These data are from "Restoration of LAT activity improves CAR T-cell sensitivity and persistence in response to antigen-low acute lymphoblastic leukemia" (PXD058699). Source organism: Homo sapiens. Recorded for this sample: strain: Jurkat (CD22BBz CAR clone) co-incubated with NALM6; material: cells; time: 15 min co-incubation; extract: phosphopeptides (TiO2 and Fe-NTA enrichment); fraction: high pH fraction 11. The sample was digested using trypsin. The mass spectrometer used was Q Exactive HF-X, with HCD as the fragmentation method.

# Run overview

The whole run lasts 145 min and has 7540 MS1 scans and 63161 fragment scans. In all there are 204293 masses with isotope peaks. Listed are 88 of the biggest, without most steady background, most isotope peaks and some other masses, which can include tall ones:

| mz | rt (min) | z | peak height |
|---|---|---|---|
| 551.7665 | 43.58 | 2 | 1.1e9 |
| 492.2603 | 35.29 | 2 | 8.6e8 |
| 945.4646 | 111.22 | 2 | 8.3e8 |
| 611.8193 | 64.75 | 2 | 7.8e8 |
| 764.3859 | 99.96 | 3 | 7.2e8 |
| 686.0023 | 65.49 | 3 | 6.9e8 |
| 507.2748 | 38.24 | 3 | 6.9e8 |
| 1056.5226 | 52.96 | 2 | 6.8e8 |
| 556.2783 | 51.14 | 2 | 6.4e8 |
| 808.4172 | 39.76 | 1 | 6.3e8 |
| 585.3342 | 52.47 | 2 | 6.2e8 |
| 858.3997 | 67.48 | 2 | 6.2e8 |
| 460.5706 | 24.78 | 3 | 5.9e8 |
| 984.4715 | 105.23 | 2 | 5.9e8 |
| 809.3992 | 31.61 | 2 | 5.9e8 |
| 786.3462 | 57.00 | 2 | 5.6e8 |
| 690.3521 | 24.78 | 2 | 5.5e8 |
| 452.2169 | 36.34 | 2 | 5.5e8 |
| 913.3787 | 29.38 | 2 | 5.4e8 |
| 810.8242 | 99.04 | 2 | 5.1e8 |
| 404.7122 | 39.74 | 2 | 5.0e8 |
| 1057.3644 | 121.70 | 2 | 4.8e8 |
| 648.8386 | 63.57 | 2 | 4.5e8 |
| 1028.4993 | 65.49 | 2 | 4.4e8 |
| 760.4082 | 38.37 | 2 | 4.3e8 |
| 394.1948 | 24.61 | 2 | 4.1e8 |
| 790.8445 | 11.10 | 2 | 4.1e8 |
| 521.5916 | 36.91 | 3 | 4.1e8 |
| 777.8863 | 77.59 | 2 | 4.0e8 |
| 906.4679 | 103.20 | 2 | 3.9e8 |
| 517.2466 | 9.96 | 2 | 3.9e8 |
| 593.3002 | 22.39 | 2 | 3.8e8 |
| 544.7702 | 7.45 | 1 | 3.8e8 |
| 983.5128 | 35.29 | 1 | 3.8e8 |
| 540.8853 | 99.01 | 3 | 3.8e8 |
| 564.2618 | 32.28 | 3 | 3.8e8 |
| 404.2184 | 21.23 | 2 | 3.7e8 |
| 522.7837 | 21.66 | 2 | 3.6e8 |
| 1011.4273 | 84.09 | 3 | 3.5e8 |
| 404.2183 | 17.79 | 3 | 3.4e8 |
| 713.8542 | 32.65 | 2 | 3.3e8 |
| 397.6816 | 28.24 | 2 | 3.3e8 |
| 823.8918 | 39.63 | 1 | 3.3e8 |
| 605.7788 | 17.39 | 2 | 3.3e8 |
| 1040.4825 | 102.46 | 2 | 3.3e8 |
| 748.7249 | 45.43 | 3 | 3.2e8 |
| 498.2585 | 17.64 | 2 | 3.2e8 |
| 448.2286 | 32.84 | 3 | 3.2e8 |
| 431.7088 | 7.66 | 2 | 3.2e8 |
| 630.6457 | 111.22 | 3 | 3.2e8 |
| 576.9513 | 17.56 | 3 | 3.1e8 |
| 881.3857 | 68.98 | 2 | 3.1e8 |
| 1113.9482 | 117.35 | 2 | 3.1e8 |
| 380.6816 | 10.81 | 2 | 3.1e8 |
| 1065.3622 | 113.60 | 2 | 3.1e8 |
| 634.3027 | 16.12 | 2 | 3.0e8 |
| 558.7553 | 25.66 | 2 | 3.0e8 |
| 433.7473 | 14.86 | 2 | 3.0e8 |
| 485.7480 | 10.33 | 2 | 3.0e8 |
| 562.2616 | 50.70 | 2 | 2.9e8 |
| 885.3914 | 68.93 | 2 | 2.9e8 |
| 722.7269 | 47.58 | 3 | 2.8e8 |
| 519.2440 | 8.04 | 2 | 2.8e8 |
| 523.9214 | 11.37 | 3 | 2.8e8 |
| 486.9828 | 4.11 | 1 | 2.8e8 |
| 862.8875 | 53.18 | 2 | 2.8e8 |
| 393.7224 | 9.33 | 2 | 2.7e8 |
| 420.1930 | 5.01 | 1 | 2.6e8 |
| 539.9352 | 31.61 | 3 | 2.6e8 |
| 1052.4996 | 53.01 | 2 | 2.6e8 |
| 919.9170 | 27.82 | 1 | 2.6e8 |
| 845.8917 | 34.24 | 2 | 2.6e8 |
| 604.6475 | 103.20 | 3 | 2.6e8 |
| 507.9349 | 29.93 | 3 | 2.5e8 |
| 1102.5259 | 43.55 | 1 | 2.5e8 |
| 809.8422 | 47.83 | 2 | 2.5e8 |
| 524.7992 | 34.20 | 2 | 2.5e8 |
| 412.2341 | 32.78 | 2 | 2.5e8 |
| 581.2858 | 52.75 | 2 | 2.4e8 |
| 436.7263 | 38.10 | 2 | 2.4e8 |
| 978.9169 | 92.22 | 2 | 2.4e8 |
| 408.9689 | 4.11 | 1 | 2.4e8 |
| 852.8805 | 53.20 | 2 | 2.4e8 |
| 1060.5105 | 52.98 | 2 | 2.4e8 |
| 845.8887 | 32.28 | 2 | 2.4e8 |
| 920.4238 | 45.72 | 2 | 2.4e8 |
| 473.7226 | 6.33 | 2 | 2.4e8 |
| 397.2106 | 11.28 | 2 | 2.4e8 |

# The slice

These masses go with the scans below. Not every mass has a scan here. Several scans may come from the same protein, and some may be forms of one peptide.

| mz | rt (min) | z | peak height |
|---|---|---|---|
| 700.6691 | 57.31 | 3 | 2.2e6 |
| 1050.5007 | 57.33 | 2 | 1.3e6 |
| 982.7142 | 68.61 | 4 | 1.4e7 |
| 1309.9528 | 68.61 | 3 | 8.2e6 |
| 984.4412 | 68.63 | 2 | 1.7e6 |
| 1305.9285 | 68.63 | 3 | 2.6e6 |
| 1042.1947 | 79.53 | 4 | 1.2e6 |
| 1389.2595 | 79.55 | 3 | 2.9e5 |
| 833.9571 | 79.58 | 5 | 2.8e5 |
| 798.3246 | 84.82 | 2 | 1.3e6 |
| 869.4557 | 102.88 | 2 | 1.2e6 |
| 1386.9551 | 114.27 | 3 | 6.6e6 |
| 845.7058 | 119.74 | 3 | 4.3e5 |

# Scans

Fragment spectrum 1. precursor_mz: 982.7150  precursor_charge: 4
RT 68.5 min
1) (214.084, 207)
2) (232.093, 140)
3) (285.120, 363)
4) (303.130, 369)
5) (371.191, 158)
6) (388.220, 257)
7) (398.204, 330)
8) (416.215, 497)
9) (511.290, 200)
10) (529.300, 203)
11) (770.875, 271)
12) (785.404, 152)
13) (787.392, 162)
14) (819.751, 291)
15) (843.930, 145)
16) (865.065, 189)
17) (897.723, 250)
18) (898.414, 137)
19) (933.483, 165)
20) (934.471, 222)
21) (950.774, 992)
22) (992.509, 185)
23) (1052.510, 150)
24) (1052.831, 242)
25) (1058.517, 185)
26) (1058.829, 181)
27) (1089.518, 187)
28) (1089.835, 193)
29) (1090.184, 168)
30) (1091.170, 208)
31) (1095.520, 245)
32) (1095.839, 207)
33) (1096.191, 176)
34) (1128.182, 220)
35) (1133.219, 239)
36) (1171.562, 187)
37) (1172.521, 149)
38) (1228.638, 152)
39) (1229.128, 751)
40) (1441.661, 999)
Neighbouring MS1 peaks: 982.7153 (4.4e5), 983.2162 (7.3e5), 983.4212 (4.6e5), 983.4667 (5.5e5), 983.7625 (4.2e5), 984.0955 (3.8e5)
Suggested sequence: SGSALLQSQS(+79.97)STEDPK(+4.03)DEPAELK(+4.03)PDSEDLSSQSSASK(+4.03) (prob. 0.30) / SGSALLQSQSS(+79.97)TEDPK(+4.03)DEPAELK(+4.03)PDSEDLSSQSSASK(+4.03) (prob. 0.25) / SGSALLQS(+79.97)QSSTEDPK(+4.03)DEPAELK(+4.03)PDSEDLSSQSSASK(+4.03) (prob. 0.20) / SGSALLQSQSST(+79.97)EDPK(+4.03)DEPAELK(+4.03)PDSEDLSSQSSASK(+4.03) (prob. 0.15)
What each peak is (best match): 785.404 is y8, 1441.661 is y14, 787.392 is y15 2+, 843.930 is y16 2+, 992.509 is y19 2+, 1229.128 is y23 2+, 819.751 is y23 3+, 1091.170 is y30 3+, 1171.562 is y32 3+, 232.093 is b3, 303.130 is b4, 416.215 is b5, 529.300 is b6, 214.084 is b3-H2O, 285.120 is b4-H2O, 398.204 is b5-H2O, 511.290 is b6-H2O, 388.220 is a5

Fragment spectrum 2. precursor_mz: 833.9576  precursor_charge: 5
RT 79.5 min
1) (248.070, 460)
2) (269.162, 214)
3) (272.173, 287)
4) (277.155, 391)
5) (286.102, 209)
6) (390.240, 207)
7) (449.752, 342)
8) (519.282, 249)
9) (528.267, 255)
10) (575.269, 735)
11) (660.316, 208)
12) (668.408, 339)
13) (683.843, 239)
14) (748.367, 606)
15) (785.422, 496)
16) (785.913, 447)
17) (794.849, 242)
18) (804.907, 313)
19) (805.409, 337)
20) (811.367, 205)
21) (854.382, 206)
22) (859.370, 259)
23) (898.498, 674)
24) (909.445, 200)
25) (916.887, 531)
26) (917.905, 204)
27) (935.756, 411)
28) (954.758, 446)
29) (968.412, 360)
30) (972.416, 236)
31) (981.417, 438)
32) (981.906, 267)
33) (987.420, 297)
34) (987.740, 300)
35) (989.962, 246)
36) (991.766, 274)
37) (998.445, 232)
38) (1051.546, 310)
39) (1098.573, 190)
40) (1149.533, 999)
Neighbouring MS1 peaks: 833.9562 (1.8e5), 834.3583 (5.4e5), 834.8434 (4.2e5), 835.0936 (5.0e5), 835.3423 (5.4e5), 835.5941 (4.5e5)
Suggested sequence: LK(+4.03)DLGHPVEEEDELES(+79.97)GDQEDEDDESEDPGK(+4.03)DLDHI (prob. 0.90)
What each peak is: 269.162 is y2, 898.498 is y8, 449.752 is y8 2+, 794.849 is y14 2+, 859.370 is y15 2+, 916.887 is y16 2+, 981.417 is y17 2+, 668.408 is b6, 683.843 is b12 2+, 748.367 is b13 2+, 804.907 is b14 2+, 989.962 is b18-H3PO4 2+, 805.409 is b14 2+ isotope

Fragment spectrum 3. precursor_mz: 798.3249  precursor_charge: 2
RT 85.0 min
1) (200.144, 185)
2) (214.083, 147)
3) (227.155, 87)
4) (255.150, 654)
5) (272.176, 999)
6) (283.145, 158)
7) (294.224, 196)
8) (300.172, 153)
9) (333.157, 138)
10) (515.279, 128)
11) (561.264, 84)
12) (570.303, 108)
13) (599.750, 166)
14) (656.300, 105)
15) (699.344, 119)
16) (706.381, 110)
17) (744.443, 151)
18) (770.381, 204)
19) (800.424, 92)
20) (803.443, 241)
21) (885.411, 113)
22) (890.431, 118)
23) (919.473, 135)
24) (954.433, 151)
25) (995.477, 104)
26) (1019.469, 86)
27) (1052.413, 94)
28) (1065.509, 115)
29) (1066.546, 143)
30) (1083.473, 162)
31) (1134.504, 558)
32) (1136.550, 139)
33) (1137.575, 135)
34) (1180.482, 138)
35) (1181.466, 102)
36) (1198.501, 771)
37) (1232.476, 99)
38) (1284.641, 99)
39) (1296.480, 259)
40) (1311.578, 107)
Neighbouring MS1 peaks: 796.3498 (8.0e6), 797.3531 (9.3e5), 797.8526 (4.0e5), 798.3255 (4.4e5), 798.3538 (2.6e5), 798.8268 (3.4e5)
Suggested sequence: WLDES(+79.97)DAEM(+15.99)ELR(+6.02) (prob. 0.99)
What each peak is: 294.224 is y2, 570.303 is y4, 699.344 is y5, 770.381 is y6, 885.411 is y7, 1052.413 is y8, 1296.480 is y10, 300.172 is b2, 706.381 is y6-CH4SO, 954.433 is y8-H3PO4, 1083.473 is y9-H3PO4, 1198.501 is y10-H3PO4, 1232.476 is y10-CH4SO, 599.750 is y10-H3PO4 2+, 1311.578 is y11-H3PO4, 656.300 is y11-H3PO4 2+, 272.176 is a2

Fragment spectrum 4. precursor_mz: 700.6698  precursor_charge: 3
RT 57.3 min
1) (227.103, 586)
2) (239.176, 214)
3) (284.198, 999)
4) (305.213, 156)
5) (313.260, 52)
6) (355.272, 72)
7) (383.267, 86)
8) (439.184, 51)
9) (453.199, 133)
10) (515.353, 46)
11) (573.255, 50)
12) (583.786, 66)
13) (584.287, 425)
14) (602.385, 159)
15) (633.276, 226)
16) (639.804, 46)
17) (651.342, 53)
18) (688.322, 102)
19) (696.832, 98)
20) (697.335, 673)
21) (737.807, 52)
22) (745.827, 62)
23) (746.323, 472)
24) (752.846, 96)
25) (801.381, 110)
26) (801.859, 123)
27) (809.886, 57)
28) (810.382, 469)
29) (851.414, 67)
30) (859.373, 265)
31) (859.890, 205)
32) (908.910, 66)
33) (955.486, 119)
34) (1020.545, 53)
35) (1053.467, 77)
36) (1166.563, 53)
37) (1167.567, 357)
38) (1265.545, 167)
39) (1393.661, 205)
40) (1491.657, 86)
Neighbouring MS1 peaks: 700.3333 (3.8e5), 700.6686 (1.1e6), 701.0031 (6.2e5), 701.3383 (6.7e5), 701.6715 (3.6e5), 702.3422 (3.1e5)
Suggested sequence: ALVVPEPEPDSDS(+79.97)NQER(+6.02)K(+4.03) (prob. 0.75) / ALVVPEPEPDS(+79.97)DSNQER(+6.02)K(+4.03) (prob. 0.10)
What each peak is (best match): 313.260 is y2, 1053.467 is y8, 1265.545 is y10, 633.276 is y10 2+, 746.323 is y12 2+, 859.373 is y14 2+, 908.910 is y15 2+, 284.198 is b3, 383.267 is b4, 955.486 is y8-H3PO4, 1167.567 is y10-H3PO4, 584.287 is y10-H3PO4 2+, 1393.661 is y12-H3PO4, 697.335 is y12-H3PO4 2+, 737.807 is y12-NH3 2+, 810.382 is y14-H3PO4 2+, 355.272 is a4, 227.103 is PE internal, 439.184 is PEPD internal, 453.199 is PEPE internal

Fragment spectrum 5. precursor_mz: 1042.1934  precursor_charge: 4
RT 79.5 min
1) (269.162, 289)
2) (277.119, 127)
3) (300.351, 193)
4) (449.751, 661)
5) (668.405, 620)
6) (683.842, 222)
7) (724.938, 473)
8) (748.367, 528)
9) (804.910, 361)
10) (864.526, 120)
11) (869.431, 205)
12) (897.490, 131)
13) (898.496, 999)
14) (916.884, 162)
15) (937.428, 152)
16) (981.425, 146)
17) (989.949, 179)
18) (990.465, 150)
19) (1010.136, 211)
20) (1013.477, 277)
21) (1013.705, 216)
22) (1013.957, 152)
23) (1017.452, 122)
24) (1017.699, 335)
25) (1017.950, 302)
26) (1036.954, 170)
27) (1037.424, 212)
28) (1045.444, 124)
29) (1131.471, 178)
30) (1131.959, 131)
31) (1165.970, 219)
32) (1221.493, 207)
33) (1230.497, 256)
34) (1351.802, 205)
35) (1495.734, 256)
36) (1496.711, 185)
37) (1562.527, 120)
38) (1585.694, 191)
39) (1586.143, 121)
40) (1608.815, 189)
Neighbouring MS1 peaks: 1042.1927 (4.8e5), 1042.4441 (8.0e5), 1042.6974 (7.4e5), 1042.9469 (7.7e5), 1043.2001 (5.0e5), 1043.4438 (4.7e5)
Same neutral mass as scan 2, at another charge and at about the same time. Recurring here: that scan's b6, b12 2+, b13 2+, b14 2+, y2, y8, y8 2+ and y16 2+.
Suggested sequence: LK(+4.03)DLGHPVEEEDELES(+79.97)GDQEDEDDESEDPGK(+4.03)DLDHI (prob. 0.80) / LK(+4.03)DLGHPVEEEDELESGDQEDEDDES(+79.97)EDPGK(+4.03)DLDHI (prob. 0.10)
What each peak is (best match): 269.162 is y2, 898.496 is y8, 449.751 is y8 2+, 916.884 is y16 2+, 1045.444 is y18 2+, 1131.471 is y20 2+, 668.405 is b6, 864.526 is b8, 683.842 is b12 2+, 1495.734 is b13, 748.367 is b13 2+, 1608.815 is b14, 804.910 is b14 2+, 869.431 is b15 2+, 1165.970 is y21-H3PO4 2+, 1230.497 is y22-H3PO4 2+, 1017.699 is precursor-H3PO4 4+, 1017.950 is precursor-H3PO4 4+ isotope

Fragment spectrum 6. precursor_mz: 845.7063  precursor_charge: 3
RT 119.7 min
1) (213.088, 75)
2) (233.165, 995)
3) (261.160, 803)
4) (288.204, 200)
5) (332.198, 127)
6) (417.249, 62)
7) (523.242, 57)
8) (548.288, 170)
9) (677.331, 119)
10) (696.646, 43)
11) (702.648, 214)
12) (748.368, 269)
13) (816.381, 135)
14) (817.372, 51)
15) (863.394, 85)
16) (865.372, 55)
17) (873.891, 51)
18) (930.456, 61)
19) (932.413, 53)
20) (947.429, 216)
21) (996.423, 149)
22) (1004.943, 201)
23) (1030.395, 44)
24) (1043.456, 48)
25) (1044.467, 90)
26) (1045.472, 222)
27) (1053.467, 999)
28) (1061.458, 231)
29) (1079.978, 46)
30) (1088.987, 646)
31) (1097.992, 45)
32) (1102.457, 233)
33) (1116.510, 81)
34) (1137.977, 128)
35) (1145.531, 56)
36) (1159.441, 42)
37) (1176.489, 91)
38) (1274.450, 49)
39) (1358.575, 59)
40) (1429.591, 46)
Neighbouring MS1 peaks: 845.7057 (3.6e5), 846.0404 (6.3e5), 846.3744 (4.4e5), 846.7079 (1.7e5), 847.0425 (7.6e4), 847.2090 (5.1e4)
Suggested sequence: FLAPDFDRWLDES(+79.97)DAEMELR (prob. 0.99)
What each peak is: 288.204 is y2, 417.249 is y3, 548.288 is y4, 677.331 is y5, 748.368 is y6, 863.394 is y7, 1030.395 is y8, 1159.441 is y9, 865.372 is y13 2+, 996.423 is y15 2+, 1102.457 is y17 2+, 1137.977 is y18 2+, 261.160 is b2, 332.198 is b3, 932.413 is y8-H3PO4, 1061.458 is y9-H3PO4, 1176.489 is y10-H3PO4, 816.381 is y13-H3PO4 2+, 873.891 is y14-H3PO4 2+, 947.429 is y15-H3PO4 2+, 1004.943 is y16-H3PO4 2+, 1053.467 is y17-H3PO4 2+, 1088.987 is y18-H3PO4 2+, 1145.531 is y19-H3PO4 2+, 233.165 is a2, 213.088 is PD internal

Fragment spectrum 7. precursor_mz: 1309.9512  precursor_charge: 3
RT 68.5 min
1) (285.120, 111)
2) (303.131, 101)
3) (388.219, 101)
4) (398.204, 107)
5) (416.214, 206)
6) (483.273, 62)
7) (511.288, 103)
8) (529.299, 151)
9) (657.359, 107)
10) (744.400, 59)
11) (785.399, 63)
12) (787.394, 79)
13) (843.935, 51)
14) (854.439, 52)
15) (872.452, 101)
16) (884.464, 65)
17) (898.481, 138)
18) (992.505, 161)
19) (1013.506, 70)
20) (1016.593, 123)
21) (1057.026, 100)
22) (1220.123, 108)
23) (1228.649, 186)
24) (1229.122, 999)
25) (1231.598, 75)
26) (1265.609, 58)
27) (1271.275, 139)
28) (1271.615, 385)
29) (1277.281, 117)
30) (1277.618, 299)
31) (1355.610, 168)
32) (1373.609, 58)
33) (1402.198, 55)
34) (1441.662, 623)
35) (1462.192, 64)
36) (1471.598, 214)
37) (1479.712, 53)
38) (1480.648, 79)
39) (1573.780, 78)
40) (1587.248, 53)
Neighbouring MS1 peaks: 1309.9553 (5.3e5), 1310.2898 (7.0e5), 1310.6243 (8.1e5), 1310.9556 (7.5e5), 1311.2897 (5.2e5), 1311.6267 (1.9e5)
Suggested sequence: SGSALLQSQSS(+79.97)TEDPK(+4.03)DEPAELK(+4.03)PDSEDLSSQSSASK(+4.03) (prob. 0.50) / SGSALLQSQS(+79.97)STEDPK(+4.03)DEPAELK(+4.03)PDSEDLSSQSSASK(+4.03) (prob. 0.25) / SGSALLQSQSST(+79.97)EDPK(+4.03)DEPAELK(+4.03)PDSEDLSSQSSASK(+4.03) (prob. 0.15)
What each peak is (best match): 483.273 is y5, 785.399 is y8, 898.481 is y9, 1013.506 is y10, 1441.662 is y14, 1573.780 is y15, 787.394 is y15 2+, 843.935 is y16 2+, 992.505 is y19 2+, 1057.026 is y20 2+, 1229.122 is y23 2+, 303.131 is b4, 416.214 is b5, 529.299 is b6, 657.359 is b7, 872.452 is b9, 1471.598 is b14, 1220.123 is y23-H2O 2+, 1479.712 is y28-H3PO4 2+, 1587.248 is y30-H3PO4 2+, 285.120 is b4-H2O, 398.204 is b5-H2O, 511.288 is b6-H2O, 854.439 is b9-H2O, 1373.609 is b14-H3PO4, 388.219 is a5, 1277.281 is precursor-H3PO4 3+, 1277.618 is precursor-H3PO4 3+ isotope

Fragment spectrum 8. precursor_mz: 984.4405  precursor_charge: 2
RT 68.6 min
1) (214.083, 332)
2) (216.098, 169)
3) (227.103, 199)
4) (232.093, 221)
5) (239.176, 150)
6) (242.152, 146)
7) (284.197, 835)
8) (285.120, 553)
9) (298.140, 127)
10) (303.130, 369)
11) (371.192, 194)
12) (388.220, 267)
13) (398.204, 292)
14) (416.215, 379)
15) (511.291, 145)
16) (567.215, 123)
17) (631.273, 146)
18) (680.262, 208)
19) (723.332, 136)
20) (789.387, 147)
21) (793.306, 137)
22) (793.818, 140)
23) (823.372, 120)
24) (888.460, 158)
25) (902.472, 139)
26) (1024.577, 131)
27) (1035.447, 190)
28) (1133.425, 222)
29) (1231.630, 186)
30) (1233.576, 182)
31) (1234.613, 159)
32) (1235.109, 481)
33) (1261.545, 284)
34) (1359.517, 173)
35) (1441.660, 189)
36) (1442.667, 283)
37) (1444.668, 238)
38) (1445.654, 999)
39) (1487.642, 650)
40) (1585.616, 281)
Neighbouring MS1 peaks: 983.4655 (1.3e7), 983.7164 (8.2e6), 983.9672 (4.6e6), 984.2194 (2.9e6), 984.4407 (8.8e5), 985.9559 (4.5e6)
Suggested sequence: ALVVPEPEPDSDS(+79.97)NQER(+6.02) (prob. 0.60) / ALVVPEPEPDS(+79.97)DSNQER(+6.02) (prob. 0.30)
What each peak is (best match): 1133.425 is y9, 567.215 is y9 2+, 1359.517 is y11, 680.262 is y11 2+, 1585.616 is y13, 793.306 is y13 2+, 284.197 is b3, 823.372 is y7-H3PO4, 1035.447 is y9-H3PO4, 1261.545 is y11-H3PO4, 631.273 is y11-H3PO4 2+, 1487.642 is y13-H3PO4

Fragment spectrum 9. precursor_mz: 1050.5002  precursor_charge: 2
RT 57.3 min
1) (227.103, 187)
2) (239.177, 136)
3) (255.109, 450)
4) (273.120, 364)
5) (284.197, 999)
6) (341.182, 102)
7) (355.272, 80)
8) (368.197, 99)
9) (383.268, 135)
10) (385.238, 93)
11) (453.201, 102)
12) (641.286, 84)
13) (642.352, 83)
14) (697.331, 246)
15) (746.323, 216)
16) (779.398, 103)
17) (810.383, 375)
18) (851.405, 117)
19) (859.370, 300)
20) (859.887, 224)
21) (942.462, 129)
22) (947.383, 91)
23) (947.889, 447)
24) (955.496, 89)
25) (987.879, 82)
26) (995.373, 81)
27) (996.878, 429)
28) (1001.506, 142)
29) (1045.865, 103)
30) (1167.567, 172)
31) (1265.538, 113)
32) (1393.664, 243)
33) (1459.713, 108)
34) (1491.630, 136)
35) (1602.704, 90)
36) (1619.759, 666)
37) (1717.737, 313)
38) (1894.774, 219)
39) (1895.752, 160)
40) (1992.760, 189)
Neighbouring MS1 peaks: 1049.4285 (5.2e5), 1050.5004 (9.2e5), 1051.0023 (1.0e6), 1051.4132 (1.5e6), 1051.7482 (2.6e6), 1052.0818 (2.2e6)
Suggested sequence: ALVVPEPEPDSDS(+79.97)NQER(+6.02)K(+4.03) (prob. 0.85)
What each peak is: 851.405 is y6, 1265.538 is y10, 1491.630 is y12, 746.323 is y12 2+, 1717.737 is y14, 859.370 is y14 2+, 284.197 is b3, 383.268 is b4, 1167.567 is y10-H3PO4, 1393.664 is y12-H3PO4, 697.331 is y12-H3PO4 2+, 1619.759 is y14-H3PO4, 810.383 is y14-H3PO4 2+, 355.272 is a4, 1001.506 is precursor-H3PO4 2+, 227.103 is PE internal, 453.201 is PEPE internal

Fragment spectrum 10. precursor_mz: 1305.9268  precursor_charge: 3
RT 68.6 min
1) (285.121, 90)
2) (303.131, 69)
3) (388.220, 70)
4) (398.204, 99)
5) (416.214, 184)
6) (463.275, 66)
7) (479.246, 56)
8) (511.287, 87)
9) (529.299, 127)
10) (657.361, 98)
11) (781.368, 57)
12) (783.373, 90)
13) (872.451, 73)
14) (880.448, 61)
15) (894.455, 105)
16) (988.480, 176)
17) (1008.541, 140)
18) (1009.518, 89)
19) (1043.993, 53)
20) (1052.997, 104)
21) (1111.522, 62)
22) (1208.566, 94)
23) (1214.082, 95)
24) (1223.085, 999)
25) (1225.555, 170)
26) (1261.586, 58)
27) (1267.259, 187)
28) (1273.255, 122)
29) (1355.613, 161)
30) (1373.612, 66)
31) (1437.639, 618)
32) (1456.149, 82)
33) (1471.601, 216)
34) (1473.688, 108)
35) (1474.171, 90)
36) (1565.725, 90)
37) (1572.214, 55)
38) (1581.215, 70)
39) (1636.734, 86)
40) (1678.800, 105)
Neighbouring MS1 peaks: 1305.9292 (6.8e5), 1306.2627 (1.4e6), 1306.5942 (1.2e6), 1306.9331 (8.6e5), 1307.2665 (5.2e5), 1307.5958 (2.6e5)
Suggested sequence: SGSALLQSQSS(+79.97)TEDPKDEPAELKPDSEDLSSQSSASK (prob. 0.45) / SGSALLQSQS(+79.97)STEDPKDEPAELKPDSEDLSSQSSASK (prob. 0.30) / SGSALLQSQSST(+79.97)EDPKDEPAELKPDSEDLSSQSSASK (prob. 0.15)
What each peak is (best match): 479.246 is y5, 781.368 is y8, 894.455 is y9, 1225.555 is y12, 1437.639 is y14, 1565.725 is y15, 783.373 is y15 2+, 1678.800 is y16, 988.480 is y19 2+, 1052.997 is y20 2+, 1223.085 is y23 2+, 303.131 is b4, 416.214 is b5, 529.299 is b6, 657.361 is b7, 872.451 is b9, 1471.601 is b14, 1043.993 is y20-H2O 2+, 1214.082 is y23-H2O 2+, 1473.688 is y28-H3PO4 2+, 1581.215 is y30-H3PO4 2+, 285.121 is b4-H2O, 398.204 is b5-H2O, 511.287 is b6-H2O, 1373.612 is b14-H3PO4, 388.220 is a5, 1273.255 is precursor-H3PO4 3+

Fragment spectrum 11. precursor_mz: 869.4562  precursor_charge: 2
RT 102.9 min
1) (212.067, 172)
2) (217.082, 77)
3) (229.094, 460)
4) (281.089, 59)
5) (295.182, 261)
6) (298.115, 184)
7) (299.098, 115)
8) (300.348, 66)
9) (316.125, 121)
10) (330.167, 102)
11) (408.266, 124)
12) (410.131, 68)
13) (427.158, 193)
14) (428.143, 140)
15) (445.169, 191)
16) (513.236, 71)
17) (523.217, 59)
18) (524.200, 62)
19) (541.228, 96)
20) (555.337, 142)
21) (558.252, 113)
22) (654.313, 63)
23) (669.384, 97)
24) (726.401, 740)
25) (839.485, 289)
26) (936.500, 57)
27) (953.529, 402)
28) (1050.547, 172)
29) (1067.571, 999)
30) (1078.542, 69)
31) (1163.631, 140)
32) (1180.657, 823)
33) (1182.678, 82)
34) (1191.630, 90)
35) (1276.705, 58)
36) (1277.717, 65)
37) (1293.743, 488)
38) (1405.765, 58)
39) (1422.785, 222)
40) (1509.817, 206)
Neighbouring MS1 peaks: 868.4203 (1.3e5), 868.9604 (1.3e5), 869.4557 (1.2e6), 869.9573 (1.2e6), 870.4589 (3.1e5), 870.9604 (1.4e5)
Suggested sequence: NNSELLNNLGNFINR(+6.02) (prob. 0.99)
What each peak is: 295.182 is y2, 408.266 is y3, 555.337 is y4, 669.384 is y5, 726.401 is y6, 839.485 is y7, 953.529 is y8, 1067.571 is y9, 1180.657 is y10, 1293.743 is y11, 1422.785 is y12, 1509.817 is y13, 229.094 is b2, 316.125 is b3, 445.169 is b4, 558.252 is b5, 936.500 is y8-NH3, 1050.547 is y9-NH3, 1163.631 is y10-NH3, 1276.705 is y11-NH3, 1405.765 is y12-NH3, 212.067 is b2-NH3, 298.115 is b3-H2O, 299.098 is b3-NH3, 427.158 is b4-H2O, 428.143 is b4-NH3, 541.228 is b5-NH3, 654.313 is b6-NH3, 217.082 is SE internal, 330.167 is SEL internal, 1277.717 is y11-NH3 isotope

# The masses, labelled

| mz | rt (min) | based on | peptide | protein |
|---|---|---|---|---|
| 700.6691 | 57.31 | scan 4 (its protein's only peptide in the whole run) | ALVVPEPEPDSDS(+79.97)NQER(+6.02)K(+4.03) (site uncertain) | RNF20 (rests on one peptide) |
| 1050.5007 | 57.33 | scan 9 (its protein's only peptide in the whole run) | ALVVPEPEPDSDS(+79.97)NQER(+6.02)K(+4.03) | RNF20 (rests on one peptide) |
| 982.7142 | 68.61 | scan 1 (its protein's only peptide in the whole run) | SGSALLQSQS(+79.97)STEDPK(+4.03)DEPAELK(+4.03)PDSEDLSSQSSASK(+4.03) (site uncertain) | RNF20 (rests on one peptide) |
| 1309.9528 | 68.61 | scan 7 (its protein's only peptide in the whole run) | SGSALLQSQSS(+79.97)TEDPK(+4.03)DEPAELK(+4.03)PDSEDLSSQSSASK(+4.03) (site uncertain) | RNF20 (rests on one peptide) |
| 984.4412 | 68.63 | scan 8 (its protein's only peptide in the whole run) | ALVVPEPEPDSDS(+79.97)NQER(+6.02) (site uncertain) | RNF20 (rests on one peptide) |
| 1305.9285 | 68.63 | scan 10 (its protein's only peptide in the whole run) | SGSALLQSQSS(+79.97)TEDPKDEPAELKPDSEDLSSQSSASK (site uncertain) | RNF20 (rests on one peptide) |
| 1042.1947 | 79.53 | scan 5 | LK(+4.03)DLGHPVEEEDELES(+79.97)GDQEDEDDESEDPGK(+4.03)DLDHI (site uncertain) | USO1 |
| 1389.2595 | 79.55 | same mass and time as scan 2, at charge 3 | LK(+4.03)DLGHPVEEEDELES(+79.97)GDQEDEDDESEDPGK(+4.03)DLDHI | USO1 |
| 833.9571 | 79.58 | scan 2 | LK(+4.03)DLGHPVEEEDELES(+79.97)GDQEDEDDESEDPGK(+4.03)DLDHI | USO1 |
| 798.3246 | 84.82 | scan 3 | WLDES(+79.97)DAEM(+15.99)ELR(+6.02) | HACD3 |
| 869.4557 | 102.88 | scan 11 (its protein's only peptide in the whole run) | NNSELLNNLGNFINR(+6.02) | MARS1 (rests on one peptide) |
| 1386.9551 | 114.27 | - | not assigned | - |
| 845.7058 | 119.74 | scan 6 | FLAPDFDRWLDES(+79.97)DAEMELR | HACD3 |

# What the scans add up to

- Scans 1, 4, 7, 8, 9 and 10: 3 peptides of E3 ubiquitin-protein ligase BRE1A (RNF20, Q5VTR2). These scans cover residues 126-143 and 515-551 of its 975 residues.
- Scans 3 and 6: 2 peptides of Very-long-chain (3R)-3-hydroxyacyl-CoA dehydratase 3 (HACD3, Q9P035). These scans cover residues 102-121 of its 362 residues.